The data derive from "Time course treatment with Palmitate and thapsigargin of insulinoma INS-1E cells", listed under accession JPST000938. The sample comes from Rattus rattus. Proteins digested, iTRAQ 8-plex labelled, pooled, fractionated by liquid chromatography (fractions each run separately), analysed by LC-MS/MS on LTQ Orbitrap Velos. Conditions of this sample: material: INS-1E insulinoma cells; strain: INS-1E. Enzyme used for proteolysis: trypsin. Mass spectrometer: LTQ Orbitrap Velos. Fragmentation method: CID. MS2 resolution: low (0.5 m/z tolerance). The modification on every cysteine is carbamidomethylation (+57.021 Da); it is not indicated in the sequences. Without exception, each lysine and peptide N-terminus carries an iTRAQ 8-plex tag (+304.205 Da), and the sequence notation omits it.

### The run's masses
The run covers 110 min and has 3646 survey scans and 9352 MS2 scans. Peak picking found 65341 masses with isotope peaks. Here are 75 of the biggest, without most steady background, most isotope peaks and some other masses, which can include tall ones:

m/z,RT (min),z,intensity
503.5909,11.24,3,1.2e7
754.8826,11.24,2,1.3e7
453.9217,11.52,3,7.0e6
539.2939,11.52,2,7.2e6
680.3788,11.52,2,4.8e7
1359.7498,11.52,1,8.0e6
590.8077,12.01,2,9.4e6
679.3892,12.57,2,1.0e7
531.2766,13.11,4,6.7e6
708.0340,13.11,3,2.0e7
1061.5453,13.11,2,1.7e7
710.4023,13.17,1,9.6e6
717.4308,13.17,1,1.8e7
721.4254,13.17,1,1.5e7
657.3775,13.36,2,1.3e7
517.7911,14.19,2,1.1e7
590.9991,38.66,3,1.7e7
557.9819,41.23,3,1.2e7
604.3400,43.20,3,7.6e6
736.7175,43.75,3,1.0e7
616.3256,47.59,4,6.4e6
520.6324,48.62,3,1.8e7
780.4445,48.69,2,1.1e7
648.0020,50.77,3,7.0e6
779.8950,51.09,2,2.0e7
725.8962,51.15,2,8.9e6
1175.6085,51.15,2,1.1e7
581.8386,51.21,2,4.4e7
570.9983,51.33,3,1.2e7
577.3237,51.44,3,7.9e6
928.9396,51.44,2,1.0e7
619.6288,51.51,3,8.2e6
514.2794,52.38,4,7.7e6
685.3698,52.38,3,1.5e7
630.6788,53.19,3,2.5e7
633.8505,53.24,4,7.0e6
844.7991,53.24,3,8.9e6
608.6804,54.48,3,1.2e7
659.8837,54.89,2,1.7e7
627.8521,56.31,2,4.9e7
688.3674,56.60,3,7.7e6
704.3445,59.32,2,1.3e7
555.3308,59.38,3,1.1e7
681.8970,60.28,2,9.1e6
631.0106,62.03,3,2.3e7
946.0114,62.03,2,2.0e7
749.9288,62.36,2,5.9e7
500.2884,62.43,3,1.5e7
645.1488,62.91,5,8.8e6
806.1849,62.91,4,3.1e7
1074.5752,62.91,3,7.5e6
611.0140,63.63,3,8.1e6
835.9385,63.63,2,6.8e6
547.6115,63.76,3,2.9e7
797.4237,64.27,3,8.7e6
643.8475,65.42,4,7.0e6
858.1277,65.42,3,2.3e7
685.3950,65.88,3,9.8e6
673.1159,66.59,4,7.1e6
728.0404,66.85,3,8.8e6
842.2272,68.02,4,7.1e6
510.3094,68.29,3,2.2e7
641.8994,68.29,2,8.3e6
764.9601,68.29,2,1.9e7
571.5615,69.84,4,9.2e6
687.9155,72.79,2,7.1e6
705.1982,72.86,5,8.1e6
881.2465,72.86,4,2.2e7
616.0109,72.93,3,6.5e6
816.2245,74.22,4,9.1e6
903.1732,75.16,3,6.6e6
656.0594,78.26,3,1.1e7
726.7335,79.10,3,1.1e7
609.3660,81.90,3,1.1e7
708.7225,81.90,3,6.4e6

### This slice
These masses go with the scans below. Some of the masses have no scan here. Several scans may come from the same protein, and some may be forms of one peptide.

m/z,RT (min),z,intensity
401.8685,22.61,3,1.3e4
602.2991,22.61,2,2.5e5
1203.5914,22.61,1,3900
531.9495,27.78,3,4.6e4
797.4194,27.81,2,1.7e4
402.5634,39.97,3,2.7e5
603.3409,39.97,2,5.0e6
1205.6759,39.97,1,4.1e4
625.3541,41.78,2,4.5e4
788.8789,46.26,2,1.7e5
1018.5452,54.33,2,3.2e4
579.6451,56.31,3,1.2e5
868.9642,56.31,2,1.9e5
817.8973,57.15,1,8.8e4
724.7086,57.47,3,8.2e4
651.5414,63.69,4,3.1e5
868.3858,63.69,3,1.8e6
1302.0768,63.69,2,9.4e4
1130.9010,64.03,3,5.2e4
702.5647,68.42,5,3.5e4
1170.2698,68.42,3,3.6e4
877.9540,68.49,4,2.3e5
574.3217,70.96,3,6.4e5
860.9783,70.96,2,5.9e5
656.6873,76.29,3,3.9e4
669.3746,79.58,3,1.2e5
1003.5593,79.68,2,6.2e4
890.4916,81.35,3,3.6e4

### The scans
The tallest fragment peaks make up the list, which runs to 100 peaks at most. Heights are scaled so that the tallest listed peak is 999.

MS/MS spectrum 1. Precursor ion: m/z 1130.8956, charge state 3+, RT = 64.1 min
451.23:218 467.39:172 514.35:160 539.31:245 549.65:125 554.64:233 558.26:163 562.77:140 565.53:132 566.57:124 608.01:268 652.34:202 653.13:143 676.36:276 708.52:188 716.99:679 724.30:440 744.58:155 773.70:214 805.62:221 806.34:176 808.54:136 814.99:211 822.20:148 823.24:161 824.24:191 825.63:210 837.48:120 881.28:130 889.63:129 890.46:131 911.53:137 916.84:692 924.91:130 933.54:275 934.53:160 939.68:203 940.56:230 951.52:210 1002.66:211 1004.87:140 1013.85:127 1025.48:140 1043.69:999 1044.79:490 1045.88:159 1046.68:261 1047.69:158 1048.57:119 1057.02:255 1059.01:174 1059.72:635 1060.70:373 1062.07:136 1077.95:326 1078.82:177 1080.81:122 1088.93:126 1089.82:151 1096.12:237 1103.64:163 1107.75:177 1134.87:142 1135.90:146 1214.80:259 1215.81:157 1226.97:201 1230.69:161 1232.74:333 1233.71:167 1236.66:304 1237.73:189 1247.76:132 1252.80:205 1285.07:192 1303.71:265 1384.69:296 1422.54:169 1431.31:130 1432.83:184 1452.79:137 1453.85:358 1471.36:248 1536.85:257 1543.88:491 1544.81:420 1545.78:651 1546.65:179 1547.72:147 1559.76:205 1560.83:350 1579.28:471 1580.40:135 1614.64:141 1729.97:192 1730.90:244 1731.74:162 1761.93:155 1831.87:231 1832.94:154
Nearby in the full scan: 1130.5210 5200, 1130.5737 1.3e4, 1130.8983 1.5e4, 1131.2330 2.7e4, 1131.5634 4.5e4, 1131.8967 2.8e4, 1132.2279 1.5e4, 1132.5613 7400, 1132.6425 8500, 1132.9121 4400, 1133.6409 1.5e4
Suggested sequence: no confident match

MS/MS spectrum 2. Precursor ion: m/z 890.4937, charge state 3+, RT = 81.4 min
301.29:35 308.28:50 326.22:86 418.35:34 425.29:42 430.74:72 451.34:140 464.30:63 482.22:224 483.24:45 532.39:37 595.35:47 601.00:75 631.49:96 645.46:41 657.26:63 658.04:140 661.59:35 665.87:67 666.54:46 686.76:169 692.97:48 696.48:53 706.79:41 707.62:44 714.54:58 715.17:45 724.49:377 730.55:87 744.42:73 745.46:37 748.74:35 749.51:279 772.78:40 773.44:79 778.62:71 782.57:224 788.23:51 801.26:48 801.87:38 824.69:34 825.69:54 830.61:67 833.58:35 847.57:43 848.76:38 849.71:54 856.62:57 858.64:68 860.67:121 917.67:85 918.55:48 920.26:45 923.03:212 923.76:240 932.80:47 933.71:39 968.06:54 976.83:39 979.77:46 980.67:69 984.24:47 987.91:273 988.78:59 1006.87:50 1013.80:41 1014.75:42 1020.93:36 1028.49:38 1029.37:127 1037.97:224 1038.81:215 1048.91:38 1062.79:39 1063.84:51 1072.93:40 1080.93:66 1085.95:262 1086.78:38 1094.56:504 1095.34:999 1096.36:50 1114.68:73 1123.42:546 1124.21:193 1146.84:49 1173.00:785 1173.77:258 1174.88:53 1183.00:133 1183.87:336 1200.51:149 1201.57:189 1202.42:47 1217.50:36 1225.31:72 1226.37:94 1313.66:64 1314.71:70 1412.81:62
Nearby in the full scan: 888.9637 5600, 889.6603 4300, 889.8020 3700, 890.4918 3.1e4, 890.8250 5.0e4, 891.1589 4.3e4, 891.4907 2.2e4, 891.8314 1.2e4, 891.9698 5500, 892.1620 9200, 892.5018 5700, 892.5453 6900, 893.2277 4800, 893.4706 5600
Suggested sequence: NLVFSDGYIVKETIGVGSY
Conf.: firm, 99%
Alternatives: none found
Annotated peaks: 326.22: y3, 425.29: y4, 482.22: y5, 483.24: y5 13C, 532.39: b2, 595.35: y6, 631.49: b3, 696.48: y7, 778.62: b4, 923.03: b11^2, 980.67: b6, 987.91: b12^2, 1029.37: b13-H2O^2, 1037.97: b13^2, 1094.56: b14^2, 1123.42: b15^2, 1173.00: b16^2, 1200.51: b8, 1201.57: b17^2, 1313.66: b9, 1412.81: b10

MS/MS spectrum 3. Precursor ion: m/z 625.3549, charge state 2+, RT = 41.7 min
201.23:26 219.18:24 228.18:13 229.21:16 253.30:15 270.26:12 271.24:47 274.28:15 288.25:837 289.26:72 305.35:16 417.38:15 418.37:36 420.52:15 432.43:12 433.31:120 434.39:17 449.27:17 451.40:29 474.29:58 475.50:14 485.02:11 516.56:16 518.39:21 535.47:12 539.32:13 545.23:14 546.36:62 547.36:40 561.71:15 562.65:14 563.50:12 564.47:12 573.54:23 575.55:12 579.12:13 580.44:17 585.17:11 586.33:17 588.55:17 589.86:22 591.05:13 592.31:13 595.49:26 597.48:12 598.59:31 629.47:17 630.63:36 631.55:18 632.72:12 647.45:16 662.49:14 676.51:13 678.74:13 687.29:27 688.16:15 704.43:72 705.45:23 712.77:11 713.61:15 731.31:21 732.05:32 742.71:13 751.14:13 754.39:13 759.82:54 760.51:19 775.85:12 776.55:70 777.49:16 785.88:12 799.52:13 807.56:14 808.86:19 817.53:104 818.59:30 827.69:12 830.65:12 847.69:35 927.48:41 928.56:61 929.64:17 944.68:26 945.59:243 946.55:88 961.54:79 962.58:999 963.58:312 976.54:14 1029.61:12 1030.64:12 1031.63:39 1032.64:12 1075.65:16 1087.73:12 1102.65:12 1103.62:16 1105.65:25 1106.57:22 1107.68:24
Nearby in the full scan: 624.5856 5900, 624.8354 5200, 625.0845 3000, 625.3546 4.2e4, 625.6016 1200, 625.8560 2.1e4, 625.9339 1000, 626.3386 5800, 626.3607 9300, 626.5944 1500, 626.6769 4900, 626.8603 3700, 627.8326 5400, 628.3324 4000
Suggested sequence: QLTEADLR
Conf.: firm, 99%
Alternatives: none found
Annotated peaks: 271.24: y2-NH3, 288.25: y2, 433.31: b1, 434.39: b1 13C, 474.29: y4, 518.39: a2, 546.36: b2, 704.43: y6, 705.45: y6 13C, 776.55: b4, 777.49: b4 13C, 817.53: y7, 818.59: y7 13C, 847.69: b5, 944.68: b6-H2O, 945.59: b6-NH3, 946.55: b6-NH3 13C, 962.58: b6, 963.58: b6 13C

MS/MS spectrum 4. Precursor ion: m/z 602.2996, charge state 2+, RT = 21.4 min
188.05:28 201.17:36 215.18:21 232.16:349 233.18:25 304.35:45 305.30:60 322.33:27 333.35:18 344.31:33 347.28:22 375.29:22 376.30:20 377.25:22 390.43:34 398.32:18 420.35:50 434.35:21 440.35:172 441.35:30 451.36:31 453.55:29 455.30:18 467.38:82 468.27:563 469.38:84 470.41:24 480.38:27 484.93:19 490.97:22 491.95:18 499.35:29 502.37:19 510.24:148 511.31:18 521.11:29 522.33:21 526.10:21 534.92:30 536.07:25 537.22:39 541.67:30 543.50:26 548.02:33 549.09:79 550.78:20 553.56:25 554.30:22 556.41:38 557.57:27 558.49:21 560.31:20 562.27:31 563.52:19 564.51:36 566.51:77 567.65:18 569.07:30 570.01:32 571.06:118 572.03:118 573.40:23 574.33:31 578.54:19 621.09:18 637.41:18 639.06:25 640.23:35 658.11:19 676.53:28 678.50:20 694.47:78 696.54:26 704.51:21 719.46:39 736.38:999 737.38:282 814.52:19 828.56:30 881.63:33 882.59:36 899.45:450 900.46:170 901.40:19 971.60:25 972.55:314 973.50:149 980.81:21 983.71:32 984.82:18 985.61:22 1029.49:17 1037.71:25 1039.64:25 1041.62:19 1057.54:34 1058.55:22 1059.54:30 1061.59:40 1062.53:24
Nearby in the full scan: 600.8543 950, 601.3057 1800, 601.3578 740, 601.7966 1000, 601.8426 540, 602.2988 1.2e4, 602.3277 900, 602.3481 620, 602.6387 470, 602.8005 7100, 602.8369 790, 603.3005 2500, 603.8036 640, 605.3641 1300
Suggested sequence: YPEYDGR
Conf.: firm, 98%
Alternatives: none found
Annotated peaks: 215.18: y2-NH3, 232.16: y2, 347.28: y3, 440.35: a1, 468.27: b1, 469.38: b1 13C, 510.24: y4, 511.31: y4 13C, 694.47: b3, 736.38: y6, 737.38: y6 13C, 972.55: b5, 973.50: b5 13C, 1029.49: b6

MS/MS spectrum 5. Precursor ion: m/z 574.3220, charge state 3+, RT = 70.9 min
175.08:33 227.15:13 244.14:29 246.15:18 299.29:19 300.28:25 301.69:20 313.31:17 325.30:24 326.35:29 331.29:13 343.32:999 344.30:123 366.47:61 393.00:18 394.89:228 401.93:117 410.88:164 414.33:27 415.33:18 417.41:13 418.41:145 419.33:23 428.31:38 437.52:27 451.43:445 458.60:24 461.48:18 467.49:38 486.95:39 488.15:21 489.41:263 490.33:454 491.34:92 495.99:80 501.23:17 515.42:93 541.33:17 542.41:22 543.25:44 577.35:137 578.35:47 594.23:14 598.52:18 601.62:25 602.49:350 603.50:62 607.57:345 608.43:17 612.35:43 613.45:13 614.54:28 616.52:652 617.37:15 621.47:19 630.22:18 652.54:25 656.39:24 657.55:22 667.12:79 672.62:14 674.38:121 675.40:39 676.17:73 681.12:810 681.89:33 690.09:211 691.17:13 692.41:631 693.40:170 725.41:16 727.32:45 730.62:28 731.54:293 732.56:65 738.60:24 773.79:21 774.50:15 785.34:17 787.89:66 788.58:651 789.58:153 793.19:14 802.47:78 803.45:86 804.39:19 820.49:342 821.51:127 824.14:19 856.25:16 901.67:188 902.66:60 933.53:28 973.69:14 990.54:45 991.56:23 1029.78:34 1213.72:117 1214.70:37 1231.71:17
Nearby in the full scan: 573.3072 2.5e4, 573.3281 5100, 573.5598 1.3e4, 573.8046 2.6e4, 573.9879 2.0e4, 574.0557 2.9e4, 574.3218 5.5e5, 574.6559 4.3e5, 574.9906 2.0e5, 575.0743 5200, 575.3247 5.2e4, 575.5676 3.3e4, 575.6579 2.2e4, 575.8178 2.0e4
Suggested sequence: LAIEGLQDSFPAR
Conf.: firm, 99%
Alternatives: none found
Annotated peaks: 325.30: y3-H2O, 326.35: y3-NH3, 343.32: y3, 394.89: b5^2, 401.93: y7-H2O^2, 410.88: y7^2, 418.41: b1, 419.33: b1 13C, 451.43: b6^2, 467.49: y8^2, 489.41: b2, 490.33: y4, 491.34: y4 13C, 495.99: y9^2, 515.42: b7^2, 577.35: y5, 578.35: y5 13C, 602.49: b3, 603.50: b3 13C, 607.57: b9-H2O^2, 616.52: b9^2, 652.54: y12^2, 674.38: y6-H2O, 681.12: b10-H2O^2, 690.09: b10^2, 692.41: y6, 693.40: y6 13C, 731.54: b4, 732.56: b4 13C, 738.60: b11^2, 788.58: b5, 789.58: b5 13C, 802.47: y7-H2O, 803.45: y7-NH3, 804.39: y7-NH3 13C, 820.49: y7, 821.51: y7 13C, 901.67: b6, 902.66: b6 13C, 933.53: y8, 990.54: y9, 991.56: y9 13C, 1029.78: b7, 1213.72: b9-H2O, 1231.71: b9

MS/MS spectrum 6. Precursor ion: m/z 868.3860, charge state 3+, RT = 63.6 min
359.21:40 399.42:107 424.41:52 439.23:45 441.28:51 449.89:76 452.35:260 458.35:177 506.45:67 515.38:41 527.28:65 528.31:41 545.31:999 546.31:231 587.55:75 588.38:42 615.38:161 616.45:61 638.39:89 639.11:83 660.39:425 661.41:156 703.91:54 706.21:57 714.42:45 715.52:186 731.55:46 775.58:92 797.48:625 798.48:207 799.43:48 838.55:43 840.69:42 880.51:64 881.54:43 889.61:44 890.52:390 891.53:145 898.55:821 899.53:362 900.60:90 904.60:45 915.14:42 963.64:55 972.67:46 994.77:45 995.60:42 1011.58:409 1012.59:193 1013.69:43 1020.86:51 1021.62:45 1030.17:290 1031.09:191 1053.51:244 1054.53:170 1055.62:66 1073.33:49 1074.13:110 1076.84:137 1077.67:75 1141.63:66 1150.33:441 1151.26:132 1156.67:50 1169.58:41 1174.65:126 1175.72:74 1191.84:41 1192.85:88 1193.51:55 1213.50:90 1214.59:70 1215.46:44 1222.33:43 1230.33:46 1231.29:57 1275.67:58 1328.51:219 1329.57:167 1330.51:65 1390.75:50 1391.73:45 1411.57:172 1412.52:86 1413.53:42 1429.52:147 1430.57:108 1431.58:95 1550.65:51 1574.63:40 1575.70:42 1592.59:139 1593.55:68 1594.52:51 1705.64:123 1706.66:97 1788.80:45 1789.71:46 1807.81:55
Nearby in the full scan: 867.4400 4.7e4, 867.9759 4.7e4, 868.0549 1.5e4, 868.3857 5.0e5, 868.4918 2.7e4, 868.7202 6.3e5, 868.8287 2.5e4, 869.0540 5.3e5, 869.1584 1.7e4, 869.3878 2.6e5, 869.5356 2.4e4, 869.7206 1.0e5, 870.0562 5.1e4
Suggested sequence: FYCDYCDTYLTHDSPSVR
Conf.: firm, 99%
Alternatives: none found
Annotated peaks: 399.42: y7^2, 424.41: a1, 441.28: y4-NH3, 449.89: y8^2, 452.35: b1, 458.35: y4, 506.45: y9^2, 545.31: y5, 546.31: y5 13C, 615.38: b2, 616.45: b2 13C, 638.39: y11^2, 660.39: y6, 661.41: y6 13C, 715.52: b8^2, 775.58: b3, 797.48: y7, 798.48: y7 13C, 880.51: y8-H2O, 890.52: b4, 891.53: b4 13C, 898.55: y8, 899.53: y8 13C, 915.14: y15^2, 972.67: b12^2, 1011.58: y9, 1012.59: y9 13C, 1030.17: b13^2, 1053.51: b5, 1054.53: b5 13C, 1076.84: y17^2, 1174.65: y10, 1175.72: y10 13C, 1213.50: b6, 1214.59: b6 13C, 1275.67: y11, 1328.51: b7, 1329.57: b7 13C, 1390.75: y12, 1391.73: y12 13C, 1411.57: b8-H2O, 1412.52: b8-H2O 13C, 1429.52: b8, 1430.57: b8 13C, 1592.59: b9, 1593.55: b9 13C, 1705.64: b10, 1706.66: b10 13C, 1788.80: b11-H2O, 1789.71: b11-H2O 13C

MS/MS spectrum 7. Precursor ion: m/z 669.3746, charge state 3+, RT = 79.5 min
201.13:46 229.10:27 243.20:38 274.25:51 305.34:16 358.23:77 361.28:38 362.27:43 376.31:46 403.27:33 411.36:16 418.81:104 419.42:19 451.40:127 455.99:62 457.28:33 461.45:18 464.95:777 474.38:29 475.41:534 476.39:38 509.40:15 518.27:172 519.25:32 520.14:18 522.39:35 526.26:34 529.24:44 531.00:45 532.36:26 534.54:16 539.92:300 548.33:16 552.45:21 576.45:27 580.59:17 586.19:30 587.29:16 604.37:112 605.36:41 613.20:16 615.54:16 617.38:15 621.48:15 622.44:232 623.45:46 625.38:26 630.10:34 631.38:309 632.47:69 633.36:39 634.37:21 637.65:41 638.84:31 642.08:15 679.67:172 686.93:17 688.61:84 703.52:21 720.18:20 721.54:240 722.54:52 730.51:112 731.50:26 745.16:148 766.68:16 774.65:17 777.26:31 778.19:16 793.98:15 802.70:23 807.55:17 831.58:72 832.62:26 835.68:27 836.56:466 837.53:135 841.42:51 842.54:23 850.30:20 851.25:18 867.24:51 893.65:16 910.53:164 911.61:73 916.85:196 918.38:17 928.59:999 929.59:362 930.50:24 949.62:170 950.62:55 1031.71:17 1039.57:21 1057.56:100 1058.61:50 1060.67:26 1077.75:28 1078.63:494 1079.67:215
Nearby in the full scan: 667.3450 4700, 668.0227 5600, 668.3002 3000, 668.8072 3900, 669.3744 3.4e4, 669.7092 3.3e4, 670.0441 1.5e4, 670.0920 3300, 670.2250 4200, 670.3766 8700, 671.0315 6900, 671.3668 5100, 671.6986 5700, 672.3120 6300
Suggested sequence: AVFVDLEPTVIDEVR
Conf.: firm, 99%
Alternatives: none found
Annotated peaks: 274.25: y2, 376.31: b1, 403.27: y3, 418.81: b5^2, 464.95: y8^2, 475.41: b2, 476.39: b2 13C, 518.27: y4, 519.25: y4 13C, 539.92: b7^2, 604.37: b3-H2O, 605.36: b3-H2O 13C, 622.44: b3, 623.45: b3 13C, 631.38: y5, 632.47: y5 13C, 679.67: b10-H2O^2, 688.61: b10^2, 703.52: b4-H2O, 721.54: b4, 722.54: b4 13C, 730.51: y6, 731.50: y6 13C, 745.16: b11^2, 831.58: y7, 832.62: y7 13C, 836.56: b5, 837.53: b5 13C, 910.53: y8-H2O, 911.61: y8-H2O 13C, 916.85: b14^2, 928.59: y8, 929.59: y8 13C, 949.62: b6, 950.62: b6 13C, 1057.56: y9, 1058.61: y9 13C, 1060.67: b7-H2O, 1078.63: b7, 1079.67: b7 13C

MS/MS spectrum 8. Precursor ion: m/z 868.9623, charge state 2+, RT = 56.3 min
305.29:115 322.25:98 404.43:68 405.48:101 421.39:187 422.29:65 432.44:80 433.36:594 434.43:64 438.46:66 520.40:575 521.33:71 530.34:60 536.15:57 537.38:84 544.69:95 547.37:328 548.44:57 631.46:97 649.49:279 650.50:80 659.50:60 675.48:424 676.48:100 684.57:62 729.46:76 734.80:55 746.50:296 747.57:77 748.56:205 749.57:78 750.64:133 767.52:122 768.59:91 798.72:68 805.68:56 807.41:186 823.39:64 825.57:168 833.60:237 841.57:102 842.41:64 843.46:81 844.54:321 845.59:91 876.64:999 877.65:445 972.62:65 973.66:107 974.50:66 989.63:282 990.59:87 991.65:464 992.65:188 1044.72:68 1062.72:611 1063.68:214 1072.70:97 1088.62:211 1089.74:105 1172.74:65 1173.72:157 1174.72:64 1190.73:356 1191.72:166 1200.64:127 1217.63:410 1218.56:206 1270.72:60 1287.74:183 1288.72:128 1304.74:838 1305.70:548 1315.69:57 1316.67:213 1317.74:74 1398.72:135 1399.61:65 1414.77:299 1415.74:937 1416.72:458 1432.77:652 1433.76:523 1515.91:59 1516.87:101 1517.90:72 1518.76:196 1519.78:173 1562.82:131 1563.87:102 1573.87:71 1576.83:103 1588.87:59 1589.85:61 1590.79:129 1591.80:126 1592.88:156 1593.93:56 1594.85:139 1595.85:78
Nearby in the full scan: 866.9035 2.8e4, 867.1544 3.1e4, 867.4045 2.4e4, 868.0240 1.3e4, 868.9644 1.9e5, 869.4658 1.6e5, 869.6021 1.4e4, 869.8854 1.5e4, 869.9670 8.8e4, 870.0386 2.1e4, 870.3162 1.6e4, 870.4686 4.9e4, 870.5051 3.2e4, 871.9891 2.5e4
Suggested sequence: QNQADQVEVVFR
Conf.: firm, 99%
Alternatives: none found
Annotated peaks: 305.29: y2-NH3, 322.25: y2, 404.43: y3-NH3, 405.48: a1, 421.39: y3, 422.29: y3 13C, 433.36: b1, 434.43: b1 13C, 520.40: y4, 521.33: y4 13C, 530.34: b2-NH3, 547.37: b2, 548.44: b2 13C, 631.46: y5-H2O, 649.49: y5, 650.50: y5 13C, 675.48: b3, 676.48: b3 13C, 729.46: b4-NH3, 746.50: b4, 747.57: b4 13C, 748.56: y6, 749.57: y6 13C, 833.60: a5, 843.46: b5-H2O, 844.54: b5-NH3, 845.59: b5-NH3 13C, 876.64: y7, 877.65: y7 13C, 972.62: b6-NH3, 989.63: b6, 990.59: b6 13C, 991.65: y8, 992.65: y8 13C, 1044.72: y9-H2O, 1062.72: y9, 1063.68: y9 13C, 1088.62: b7, 1089.74: b7 13C, 1172.74: y10-H2O, 1190.73: y10, 1191.72: y10 13C, 1200.64: b8-NH3, 1217.63: b8, 1218.56: b8 13C, 1287.74: y11-NH3, 1288.72: y11-NH3 13C, 1304.74: y11, 1305.70: y11 13C, 1316.67: b9, 1317.74: b9 13C, 1398.72: b10-NH3, 1399.61: b10-NH3 13C, 1415.74: b10, 1416.72: b10 13C, 1562.82: b11, 1563.87: b11 13C

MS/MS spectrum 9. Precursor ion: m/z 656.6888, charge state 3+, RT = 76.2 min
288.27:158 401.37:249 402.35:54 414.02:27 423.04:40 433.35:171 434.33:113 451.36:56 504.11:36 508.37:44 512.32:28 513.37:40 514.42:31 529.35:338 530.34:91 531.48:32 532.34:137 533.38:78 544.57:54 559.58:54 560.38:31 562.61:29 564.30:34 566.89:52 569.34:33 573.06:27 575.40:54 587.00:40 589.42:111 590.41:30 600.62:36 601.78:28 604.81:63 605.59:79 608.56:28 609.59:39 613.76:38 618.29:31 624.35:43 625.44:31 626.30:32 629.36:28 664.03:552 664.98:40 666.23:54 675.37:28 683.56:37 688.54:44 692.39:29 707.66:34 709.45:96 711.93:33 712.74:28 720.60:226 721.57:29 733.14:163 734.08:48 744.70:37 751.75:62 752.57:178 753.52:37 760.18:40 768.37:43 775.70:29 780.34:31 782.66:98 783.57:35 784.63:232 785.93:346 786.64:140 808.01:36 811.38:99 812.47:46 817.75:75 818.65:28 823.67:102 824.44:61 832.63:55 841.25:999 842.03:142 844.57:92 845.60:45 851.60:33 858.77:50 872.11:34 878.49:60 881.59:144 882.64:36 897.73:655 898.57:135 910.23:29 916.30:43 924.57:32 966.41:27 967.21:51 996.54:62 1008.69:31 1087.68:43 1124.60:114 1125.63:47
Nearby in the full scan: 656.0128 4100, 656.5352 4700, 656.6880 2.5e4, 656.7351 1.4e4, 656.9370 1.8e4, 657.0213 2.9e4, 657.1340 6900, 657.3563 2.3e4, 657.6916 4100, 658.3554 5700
Suggested sequence: QVGYEDQW(+15.99)LQLLR
Conf.: fair, 75%
Alternatives: none found
Annotated peaks: 288.27: y2, 401.37: y3, 402.35: y3 13C, 433.35: b1, 529.35: y4, 530.34: y4 13C, 532.34: b2, 589.42: b3, 590.41: b3 13C, 664.03: b8^2, 720.60: b9^2, 752.57: b4, 753.52: b4 13C, 784.63: b10^2, 841.25: b11^2, 844.57: y6, 845.60: y6 13C, 881.59: b5, 882.64: b5 13C, 897.73: b12^2, 996.54: b6, 1087.68: y8, 1124.60: b7, 1125.63: b7 13C

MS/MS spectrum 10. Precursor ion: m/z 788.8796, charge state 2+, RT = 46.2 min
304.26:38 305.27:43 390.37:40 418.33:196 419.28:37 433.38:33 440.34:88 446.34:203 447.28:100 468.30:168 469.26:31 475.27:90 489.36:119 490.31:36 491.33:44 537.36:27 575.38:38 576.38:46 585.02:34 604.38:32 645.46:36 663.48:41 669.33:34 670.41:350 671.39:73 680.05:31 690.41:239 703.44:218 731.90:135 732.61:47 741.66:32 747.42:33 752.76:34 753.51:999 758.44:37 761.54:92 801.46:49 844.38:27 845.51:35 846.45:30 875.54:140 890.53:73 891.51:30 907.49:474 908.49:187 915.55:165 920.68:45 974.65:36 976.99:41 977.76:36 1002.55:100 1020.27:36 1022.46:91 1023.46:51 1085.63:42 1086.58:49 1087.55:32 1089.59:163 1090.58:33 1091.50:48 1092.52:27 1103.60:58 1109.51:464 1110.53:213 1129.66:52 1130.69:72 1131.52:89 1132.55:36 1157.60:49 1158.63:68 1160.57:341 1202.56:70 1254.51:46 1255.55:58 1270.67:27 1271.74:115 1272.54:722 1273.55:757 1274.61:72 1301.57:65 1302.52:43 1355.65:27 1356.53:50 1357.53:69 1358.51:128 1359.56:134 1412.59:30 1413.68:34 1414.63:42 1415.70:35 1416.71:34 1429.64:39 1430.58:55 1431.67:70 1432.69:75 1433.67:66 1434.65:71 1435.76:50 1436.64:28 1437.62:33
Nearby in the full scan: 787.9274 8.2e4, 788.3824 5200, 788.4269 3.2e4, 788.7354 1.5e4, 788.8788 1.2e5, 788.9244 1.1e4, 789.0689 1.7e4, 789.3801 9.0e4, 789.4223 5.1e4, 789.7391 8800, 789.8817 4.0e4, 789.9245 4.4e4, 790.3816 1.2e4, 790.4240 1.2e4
Suggested sequence: YSDNW(+31.99)EAVTR
Conf.: fair, 75%
Alternatives: none found
Annotated peaks: 440.34: a1, 446.34: y4, 468.30: b1, 469.26: b1 13C, 537.36: b2-H2O, 575.38: y5, 670.41: b3, 671.39: b3 13C, 890.53: y7-NH3, 891.51: y7-NH3 13C, 907.49: y7, 908.49: y7 13C, 1002.55: b5, 1022.46: y8, 1023.46: y8 13C, 1091.50: y9-H2O, 1103.60: a6, 1109.51: y9, 1110.53: y9 13C, 1131.52: b6, 1132.55: b6 13C, 1202.56: b7, 1301.57: b8, 1302.52: b8 13C

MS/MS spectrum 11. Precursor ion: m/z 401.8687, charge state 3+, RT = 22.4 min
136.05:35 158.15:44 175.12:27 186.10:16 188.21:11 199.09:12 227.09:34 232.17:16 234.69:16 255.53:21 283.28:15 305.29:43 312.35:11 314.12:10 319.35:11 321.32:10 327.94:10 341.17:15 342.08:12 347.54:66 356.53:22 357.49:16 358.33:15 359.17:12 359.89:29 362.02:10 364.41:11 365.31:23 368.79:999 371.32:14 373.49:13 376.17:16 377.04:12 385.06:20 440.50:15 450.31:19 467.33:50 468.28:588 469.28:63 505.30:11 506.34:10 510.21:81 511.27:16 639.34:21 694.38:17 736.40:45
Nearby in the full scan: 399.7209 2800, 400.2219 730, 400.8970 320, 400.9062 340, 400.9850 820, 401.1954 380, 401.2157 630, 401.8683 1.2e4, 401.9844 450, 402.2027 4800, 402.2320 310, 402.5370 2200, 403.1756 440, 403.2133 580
Same neutral mass as scan 4, in a different charge state. Recurring here: that scan's b1, y4 and y6.
Suggested sequence: YPEYDGR
Conf.: firm, 99%
Alternatives: none found
Annotated peaks: 136.05: imm(Y), 158.15: y1-NH3, 175.12: y1, 255.53: y4^2, 368.79: y6^2, 468.28: b1, 469.28: b1 13C, 510.21: y4, 511.27: y4 13C, 639.34: y5, 736.40: y6

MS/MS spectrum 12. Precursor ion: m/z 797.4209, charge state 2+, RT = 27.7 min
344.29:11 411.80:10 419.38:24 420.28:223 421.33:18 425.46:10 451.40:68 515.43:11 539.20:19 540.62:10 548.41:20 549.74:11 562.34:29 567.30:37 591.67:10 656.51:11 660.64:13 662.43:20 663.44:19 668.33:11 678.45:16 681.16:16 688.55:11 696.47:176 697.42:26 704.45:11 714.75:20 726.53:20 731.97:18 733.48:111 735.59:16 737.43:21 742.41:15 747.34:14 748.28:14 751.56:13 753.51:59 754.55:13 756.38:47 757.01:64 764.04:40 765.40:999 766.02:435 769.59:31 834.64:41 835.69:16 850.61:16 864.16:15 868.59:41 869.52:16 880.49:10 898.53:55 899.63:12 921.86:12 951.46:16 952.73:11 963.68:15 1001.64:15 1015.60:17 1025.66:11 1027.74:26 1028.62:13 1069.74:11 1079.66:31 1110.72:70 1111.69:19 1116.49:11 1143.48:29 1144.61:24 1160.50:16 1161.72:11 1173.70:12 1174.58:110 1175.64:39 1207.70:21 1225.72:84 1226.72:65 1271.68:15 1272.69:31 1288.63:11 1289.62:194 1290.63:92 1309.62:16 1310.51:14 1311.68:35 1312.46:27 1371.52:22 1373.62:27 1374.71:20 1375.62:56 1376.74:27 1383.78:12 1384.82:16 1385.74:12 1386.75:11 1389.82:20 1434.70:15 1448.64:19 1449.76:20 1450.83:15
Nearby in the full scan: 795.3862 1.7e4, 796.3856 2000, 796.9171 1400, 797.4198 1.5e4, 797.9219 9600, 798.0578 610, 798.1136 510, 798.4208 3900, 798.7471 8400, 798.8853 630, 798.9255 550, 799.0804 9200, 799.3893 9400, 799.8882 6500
Suggested sequence: DFETAM(+15.99)QK
Conf.: firm, 99%
Alternatives: none found
Annotated peaks: 420.28: b1, 421.33: b1 13C, 451.40: y1, 562.34: y2-NH3, 567.30: b2, 696.47: b3, 697.42: b3 13C, 726.53: y3, 868.59: b5, 869.52: b5 13C, 898.53: y5, 899.63: y5 13C, 1143.48: b7, 1144.61: b7 13C, 1174.58: y7, 1175.64: y7 13C

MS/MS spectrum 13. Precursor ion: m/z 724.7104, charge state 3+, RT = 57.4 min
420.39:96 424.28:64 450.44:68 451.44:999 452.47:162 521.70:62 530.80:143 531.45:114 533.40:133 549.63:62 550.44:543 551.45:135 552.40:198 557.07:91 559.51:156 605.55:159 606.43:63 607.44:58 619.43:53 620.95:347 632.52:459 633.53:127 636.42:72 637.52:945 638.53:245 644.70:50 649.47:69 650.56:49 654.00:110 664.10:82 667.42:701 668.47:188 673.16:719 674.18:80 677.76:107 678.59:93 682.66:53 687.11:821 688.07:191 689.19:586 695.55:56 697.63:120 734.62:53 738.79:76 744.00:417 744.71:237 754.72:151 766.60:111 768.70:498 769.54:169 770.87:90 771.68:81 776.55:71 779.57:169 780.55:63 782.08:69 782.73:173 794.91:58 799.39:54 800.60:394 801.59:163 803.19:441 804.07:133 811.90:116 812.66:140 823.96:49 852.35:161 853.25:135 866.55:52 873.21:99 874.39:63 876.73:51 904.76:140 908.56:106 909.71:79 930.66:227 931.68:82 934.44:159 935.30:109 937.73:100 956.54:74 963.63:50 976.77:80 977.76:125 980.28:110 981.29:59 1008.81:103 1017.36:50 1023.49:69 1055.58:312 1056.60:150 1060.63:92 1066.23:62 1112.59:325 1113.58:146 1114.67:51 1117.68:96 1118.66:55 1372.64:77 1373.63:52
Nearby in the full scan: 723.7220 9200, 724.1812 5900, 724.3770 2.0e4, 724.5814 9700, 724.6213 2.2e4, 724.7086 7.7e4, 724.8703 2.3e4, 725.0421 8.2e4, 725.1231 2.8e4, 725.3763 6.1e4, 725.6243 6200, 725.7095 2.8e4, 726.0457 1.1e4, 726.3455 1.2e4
Suggested sequence: DLVM(+15.99)EM(+15.99)GPYYSVK
Conf.: firm, 99%
Alternatives: none found
Annotated peaks: 420.39: b1, 451.44: y1, 452.47: y1 13C, 530.80: y6^2, 533.40: b2, 550.44: y2, 551.45: y2 13C, 557.07: b7^2, 559.51: y7^2, 605.55: b8^2, 619.43: y3-H2O, 632.52: b3, 633.53: b3 13C, 637.52: y3, 638.53: y3 13C, 687.11: b9^2, 697.63: y9^2, 768.70: b10^2, 770.87: y10^2, 779.57: b4, 780.55: b4 13C, 800.60: y4, 801.59: y4 13C, 803.19: b11-H2O^2, 908.56: b5, 909.71: b5 13C, 963.63: y5, 1055.58: b6, 1056.60: b6 13C, 1060.63: y6, 1112.59: b7, 1113.58: b7 13C, 1117.68: y7, 1118.66: y7 13C, 1372.64: b9, 1373.63: b9 13C

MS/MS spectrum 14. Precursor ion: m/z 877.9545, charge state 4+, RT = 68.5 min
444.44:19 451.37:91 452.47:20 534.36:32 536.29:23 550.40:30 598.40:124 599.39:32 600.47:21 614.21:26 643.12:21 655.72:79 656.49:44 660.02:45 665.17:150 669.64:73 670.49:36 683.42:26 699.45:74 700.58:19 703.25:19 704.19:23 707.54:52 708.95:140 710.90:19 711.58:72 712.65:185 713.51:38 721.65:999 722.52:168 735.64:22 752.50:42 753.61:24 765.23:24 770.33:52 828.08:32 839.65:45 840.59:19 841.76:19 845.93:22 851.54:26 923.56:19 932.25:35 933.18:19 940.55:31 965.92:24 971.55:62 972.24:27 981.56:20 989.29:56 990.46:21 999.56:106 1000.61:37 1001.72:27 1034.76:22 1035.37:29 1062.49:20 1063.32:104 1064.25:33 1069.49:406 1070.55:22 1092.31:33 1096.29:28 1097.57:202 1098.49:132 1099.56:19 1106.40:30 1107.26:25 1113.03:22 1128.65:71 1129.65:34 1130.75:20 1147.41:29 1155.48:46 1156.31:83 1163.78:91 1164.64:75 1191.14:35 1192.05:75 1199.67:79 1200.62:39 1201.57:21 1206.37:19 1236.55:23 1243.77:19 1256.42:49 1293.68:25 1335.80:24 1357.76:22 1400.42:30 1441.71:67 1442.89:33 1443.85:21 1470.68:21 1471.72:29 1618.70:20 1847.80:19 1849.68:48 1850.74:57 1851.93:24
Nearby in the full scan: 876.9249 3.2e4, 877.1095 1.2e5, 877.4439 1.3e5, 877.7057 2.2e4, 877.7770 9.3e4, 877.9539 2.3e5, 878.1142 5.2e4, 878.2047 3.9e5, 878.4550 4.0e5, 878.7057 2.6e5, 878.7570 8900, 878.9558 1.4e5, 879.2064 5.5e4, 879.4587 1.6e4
Suggested sequence: ERPEAPDQTLPPLNNFSVAECQLM(+15.99)K
Conf.: firm, 99%
Alternatives: none found
Annotated peaks: 451.37: y1, 452.47: y1 13C, 598.40: y2, 599.39: y2 13C, 665.17: b9^2, 711.58: y3, 712.65: b10-H2O^2, 721.65: b10^2, 839.65: y4, 840.59: y4 13C, 981.56: y5-H2O, 999.56: y5, 1000.61: y5 13C, 1034.76: y15^2, 1097.57: b17-NH3^2 or b17-H2O^2, 1128.65: y6, 1129.65: y6 13C, 1191.14: b19^2, 1199.67: y7, 1200.62: y7 13C, 1335.80: b21^2, 1441.71: b10, 1442.89: b10 13C

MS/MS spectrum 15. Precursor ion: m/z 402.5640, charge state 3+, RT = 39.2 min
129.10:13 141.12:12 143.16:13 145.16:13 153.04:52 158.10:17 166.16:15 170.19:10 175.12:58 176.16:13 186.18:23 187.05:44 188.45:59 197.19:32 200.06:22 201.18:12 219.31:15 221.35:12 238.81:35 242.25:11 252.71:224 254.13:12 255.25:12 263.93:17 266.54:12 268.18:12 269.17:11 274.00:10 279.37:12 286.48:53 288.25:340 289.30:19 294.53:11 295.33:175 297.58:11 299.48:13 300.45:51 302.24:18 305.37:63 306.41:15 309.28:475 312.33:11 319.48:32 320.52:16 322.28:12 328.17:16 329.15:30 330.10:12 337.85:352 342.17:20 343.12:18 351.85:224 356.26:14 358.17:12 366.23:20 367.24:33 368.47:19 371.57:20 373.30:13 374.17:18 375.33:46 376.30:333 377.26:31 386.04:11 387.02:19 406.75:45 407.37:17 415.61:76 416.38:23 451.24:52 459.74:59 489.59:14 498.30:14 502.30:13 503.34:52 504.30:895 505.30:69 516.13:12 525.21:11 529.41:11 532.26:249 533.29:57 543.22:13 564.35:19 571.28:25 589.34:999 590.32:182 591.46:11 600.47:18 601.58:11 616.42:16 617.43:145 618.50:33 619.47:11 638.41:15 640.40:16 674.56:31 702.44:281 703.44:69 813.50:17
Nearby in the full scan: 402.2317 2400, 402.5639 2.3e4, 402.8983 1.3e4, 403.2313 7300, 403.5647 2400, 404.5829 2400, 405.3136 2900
Suggested sequence: AQLGEDIR
Conf.: firm, 99%
Alternatives: none found
Annotated peaks: 175.12: y1, 252.71: b2^2, 288.25: y2, 295.33: y5^2, 309.28: b3^2, 337.85: b4^2, 351.85: y6^2, 376.30: b1, 377.26: b1 13C, 459.74: b6^2, 504.30: b2, 505.30: b2 13C, 532.26: y4, 533.29: y4 13C, 571.28: y5-H2O, 589.34: y5, 590.32: y5 13C, 617.43: b3, 618.50: b3 13C, 674.56: b4, 702.44: y6, 703.44: y6 13C

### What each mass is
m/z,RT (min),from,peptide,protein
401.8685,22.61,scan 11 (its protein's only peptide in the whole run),YPEYDGR,Tpp2 (rests on one peptide)
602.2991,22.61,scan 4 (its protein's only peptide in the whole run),YPEYDGR,Tpp2 (rests on one peptide)
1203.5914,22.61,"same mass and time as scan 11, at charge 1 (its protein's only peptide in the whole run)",YPEYDGR,Tpp2 (rests on one peptide)
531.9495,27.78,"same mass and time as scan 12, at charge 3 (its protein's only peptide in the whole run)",DFETAM(+15.99)QK,Atad2 (rests on one peptide)
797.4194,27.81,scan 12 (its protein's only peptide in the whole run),DFETAM(+15.99)QK,Atad2 (rests on one peptide)
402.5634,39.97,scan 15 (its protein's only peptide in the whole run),AQLGEDIR,Tfg (rests on one peptide)
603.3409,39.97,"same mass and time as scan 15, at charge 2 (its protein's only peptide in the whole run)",AQLGEDIR,Tfg (rests on one peptide)
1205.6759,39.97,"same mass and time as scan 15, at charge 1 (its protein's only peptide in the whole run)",AQLGEDIR,Tfg (rests on one peptide)
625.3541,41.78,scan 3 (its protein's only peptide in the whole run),QLTEADLR,Mpp2 (rests on one peptide)
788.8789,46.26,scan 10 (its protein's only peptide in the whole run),YSDNW(+31.99)EAVTR (uncertain),"Igf2r, if the peptide is right (rests on one peptide)"
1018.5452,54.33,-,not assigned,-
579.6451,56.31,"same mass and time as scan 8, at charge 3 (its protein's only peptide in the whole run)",QNQADQVEVVFR,Mrps30 (rests on one peptide)
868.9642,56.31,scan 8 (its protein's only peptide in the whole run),QNQADQVEVVFR,Mrps30 (rests on one peptide)
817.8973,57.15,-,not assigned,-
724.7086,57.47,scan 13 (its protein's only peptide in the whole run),DLVM(+15.99)EM(+15.99)GPYYSVK,Rpp40 (rests on one peptide)
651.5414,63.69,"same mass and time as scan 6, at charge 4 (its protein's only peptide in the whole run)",FYCDYCDTYLTHDSPSVR,Snrpc (rests on one peptide)
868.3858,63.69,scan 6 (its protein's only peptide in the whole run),FYCDYCDTYLTHDSPSVR,Snrpc (rests on one peptide)
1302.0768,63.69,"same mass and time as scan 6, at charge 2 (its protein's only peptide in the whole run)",FYCDYCDTYLTHDSPSVR,Snrpc (rests on one peptide)
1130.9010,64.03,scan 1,not assigned,-
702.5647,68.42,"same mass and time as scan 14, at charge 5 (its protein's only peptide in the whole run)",ERPEAPDQTLPPLNNFSVAECQLM(+15.99)K,Akt2 (rests on one peptide)
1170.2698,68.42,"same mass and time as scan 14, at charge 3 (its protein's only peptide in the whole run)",ERPEAPDQTLPPLNNFSVAECQLM(+15.99)K,Akt2 (rests on one peptide)
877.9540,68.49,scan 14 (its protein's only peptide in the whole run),ERPEAPDQTLPPLNNFSVAECQLM(+15.99)K,Akt2 (rests on one peptide)
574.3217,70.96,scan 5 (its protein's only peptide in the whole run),LAIEGLQDSFPAR,Clvs1 (or a close relative) (rests on one peptide)
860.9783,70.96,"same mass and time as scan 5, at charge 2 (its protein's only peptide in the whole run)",LAIEGLQDSFPAR,Clvs1 (or a close relative) (rests on one peptide)
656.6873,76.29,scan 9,QVGYEDQW(+15.99)LQLLR (uncertain),"Plod3, if the peptide is right"
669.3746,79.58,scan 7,AVFVDLEPTVIDEVR,Tuba1a (or a close relative)
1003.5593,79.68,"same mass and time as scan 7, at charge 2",AVFVDLEPTVIDEVR,Tuba1a (or a close relative)
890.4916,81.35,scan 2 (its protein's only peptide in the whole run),NLVFSDGYIVKETIGVGSY,Rps6ka1 (rests on one peptide)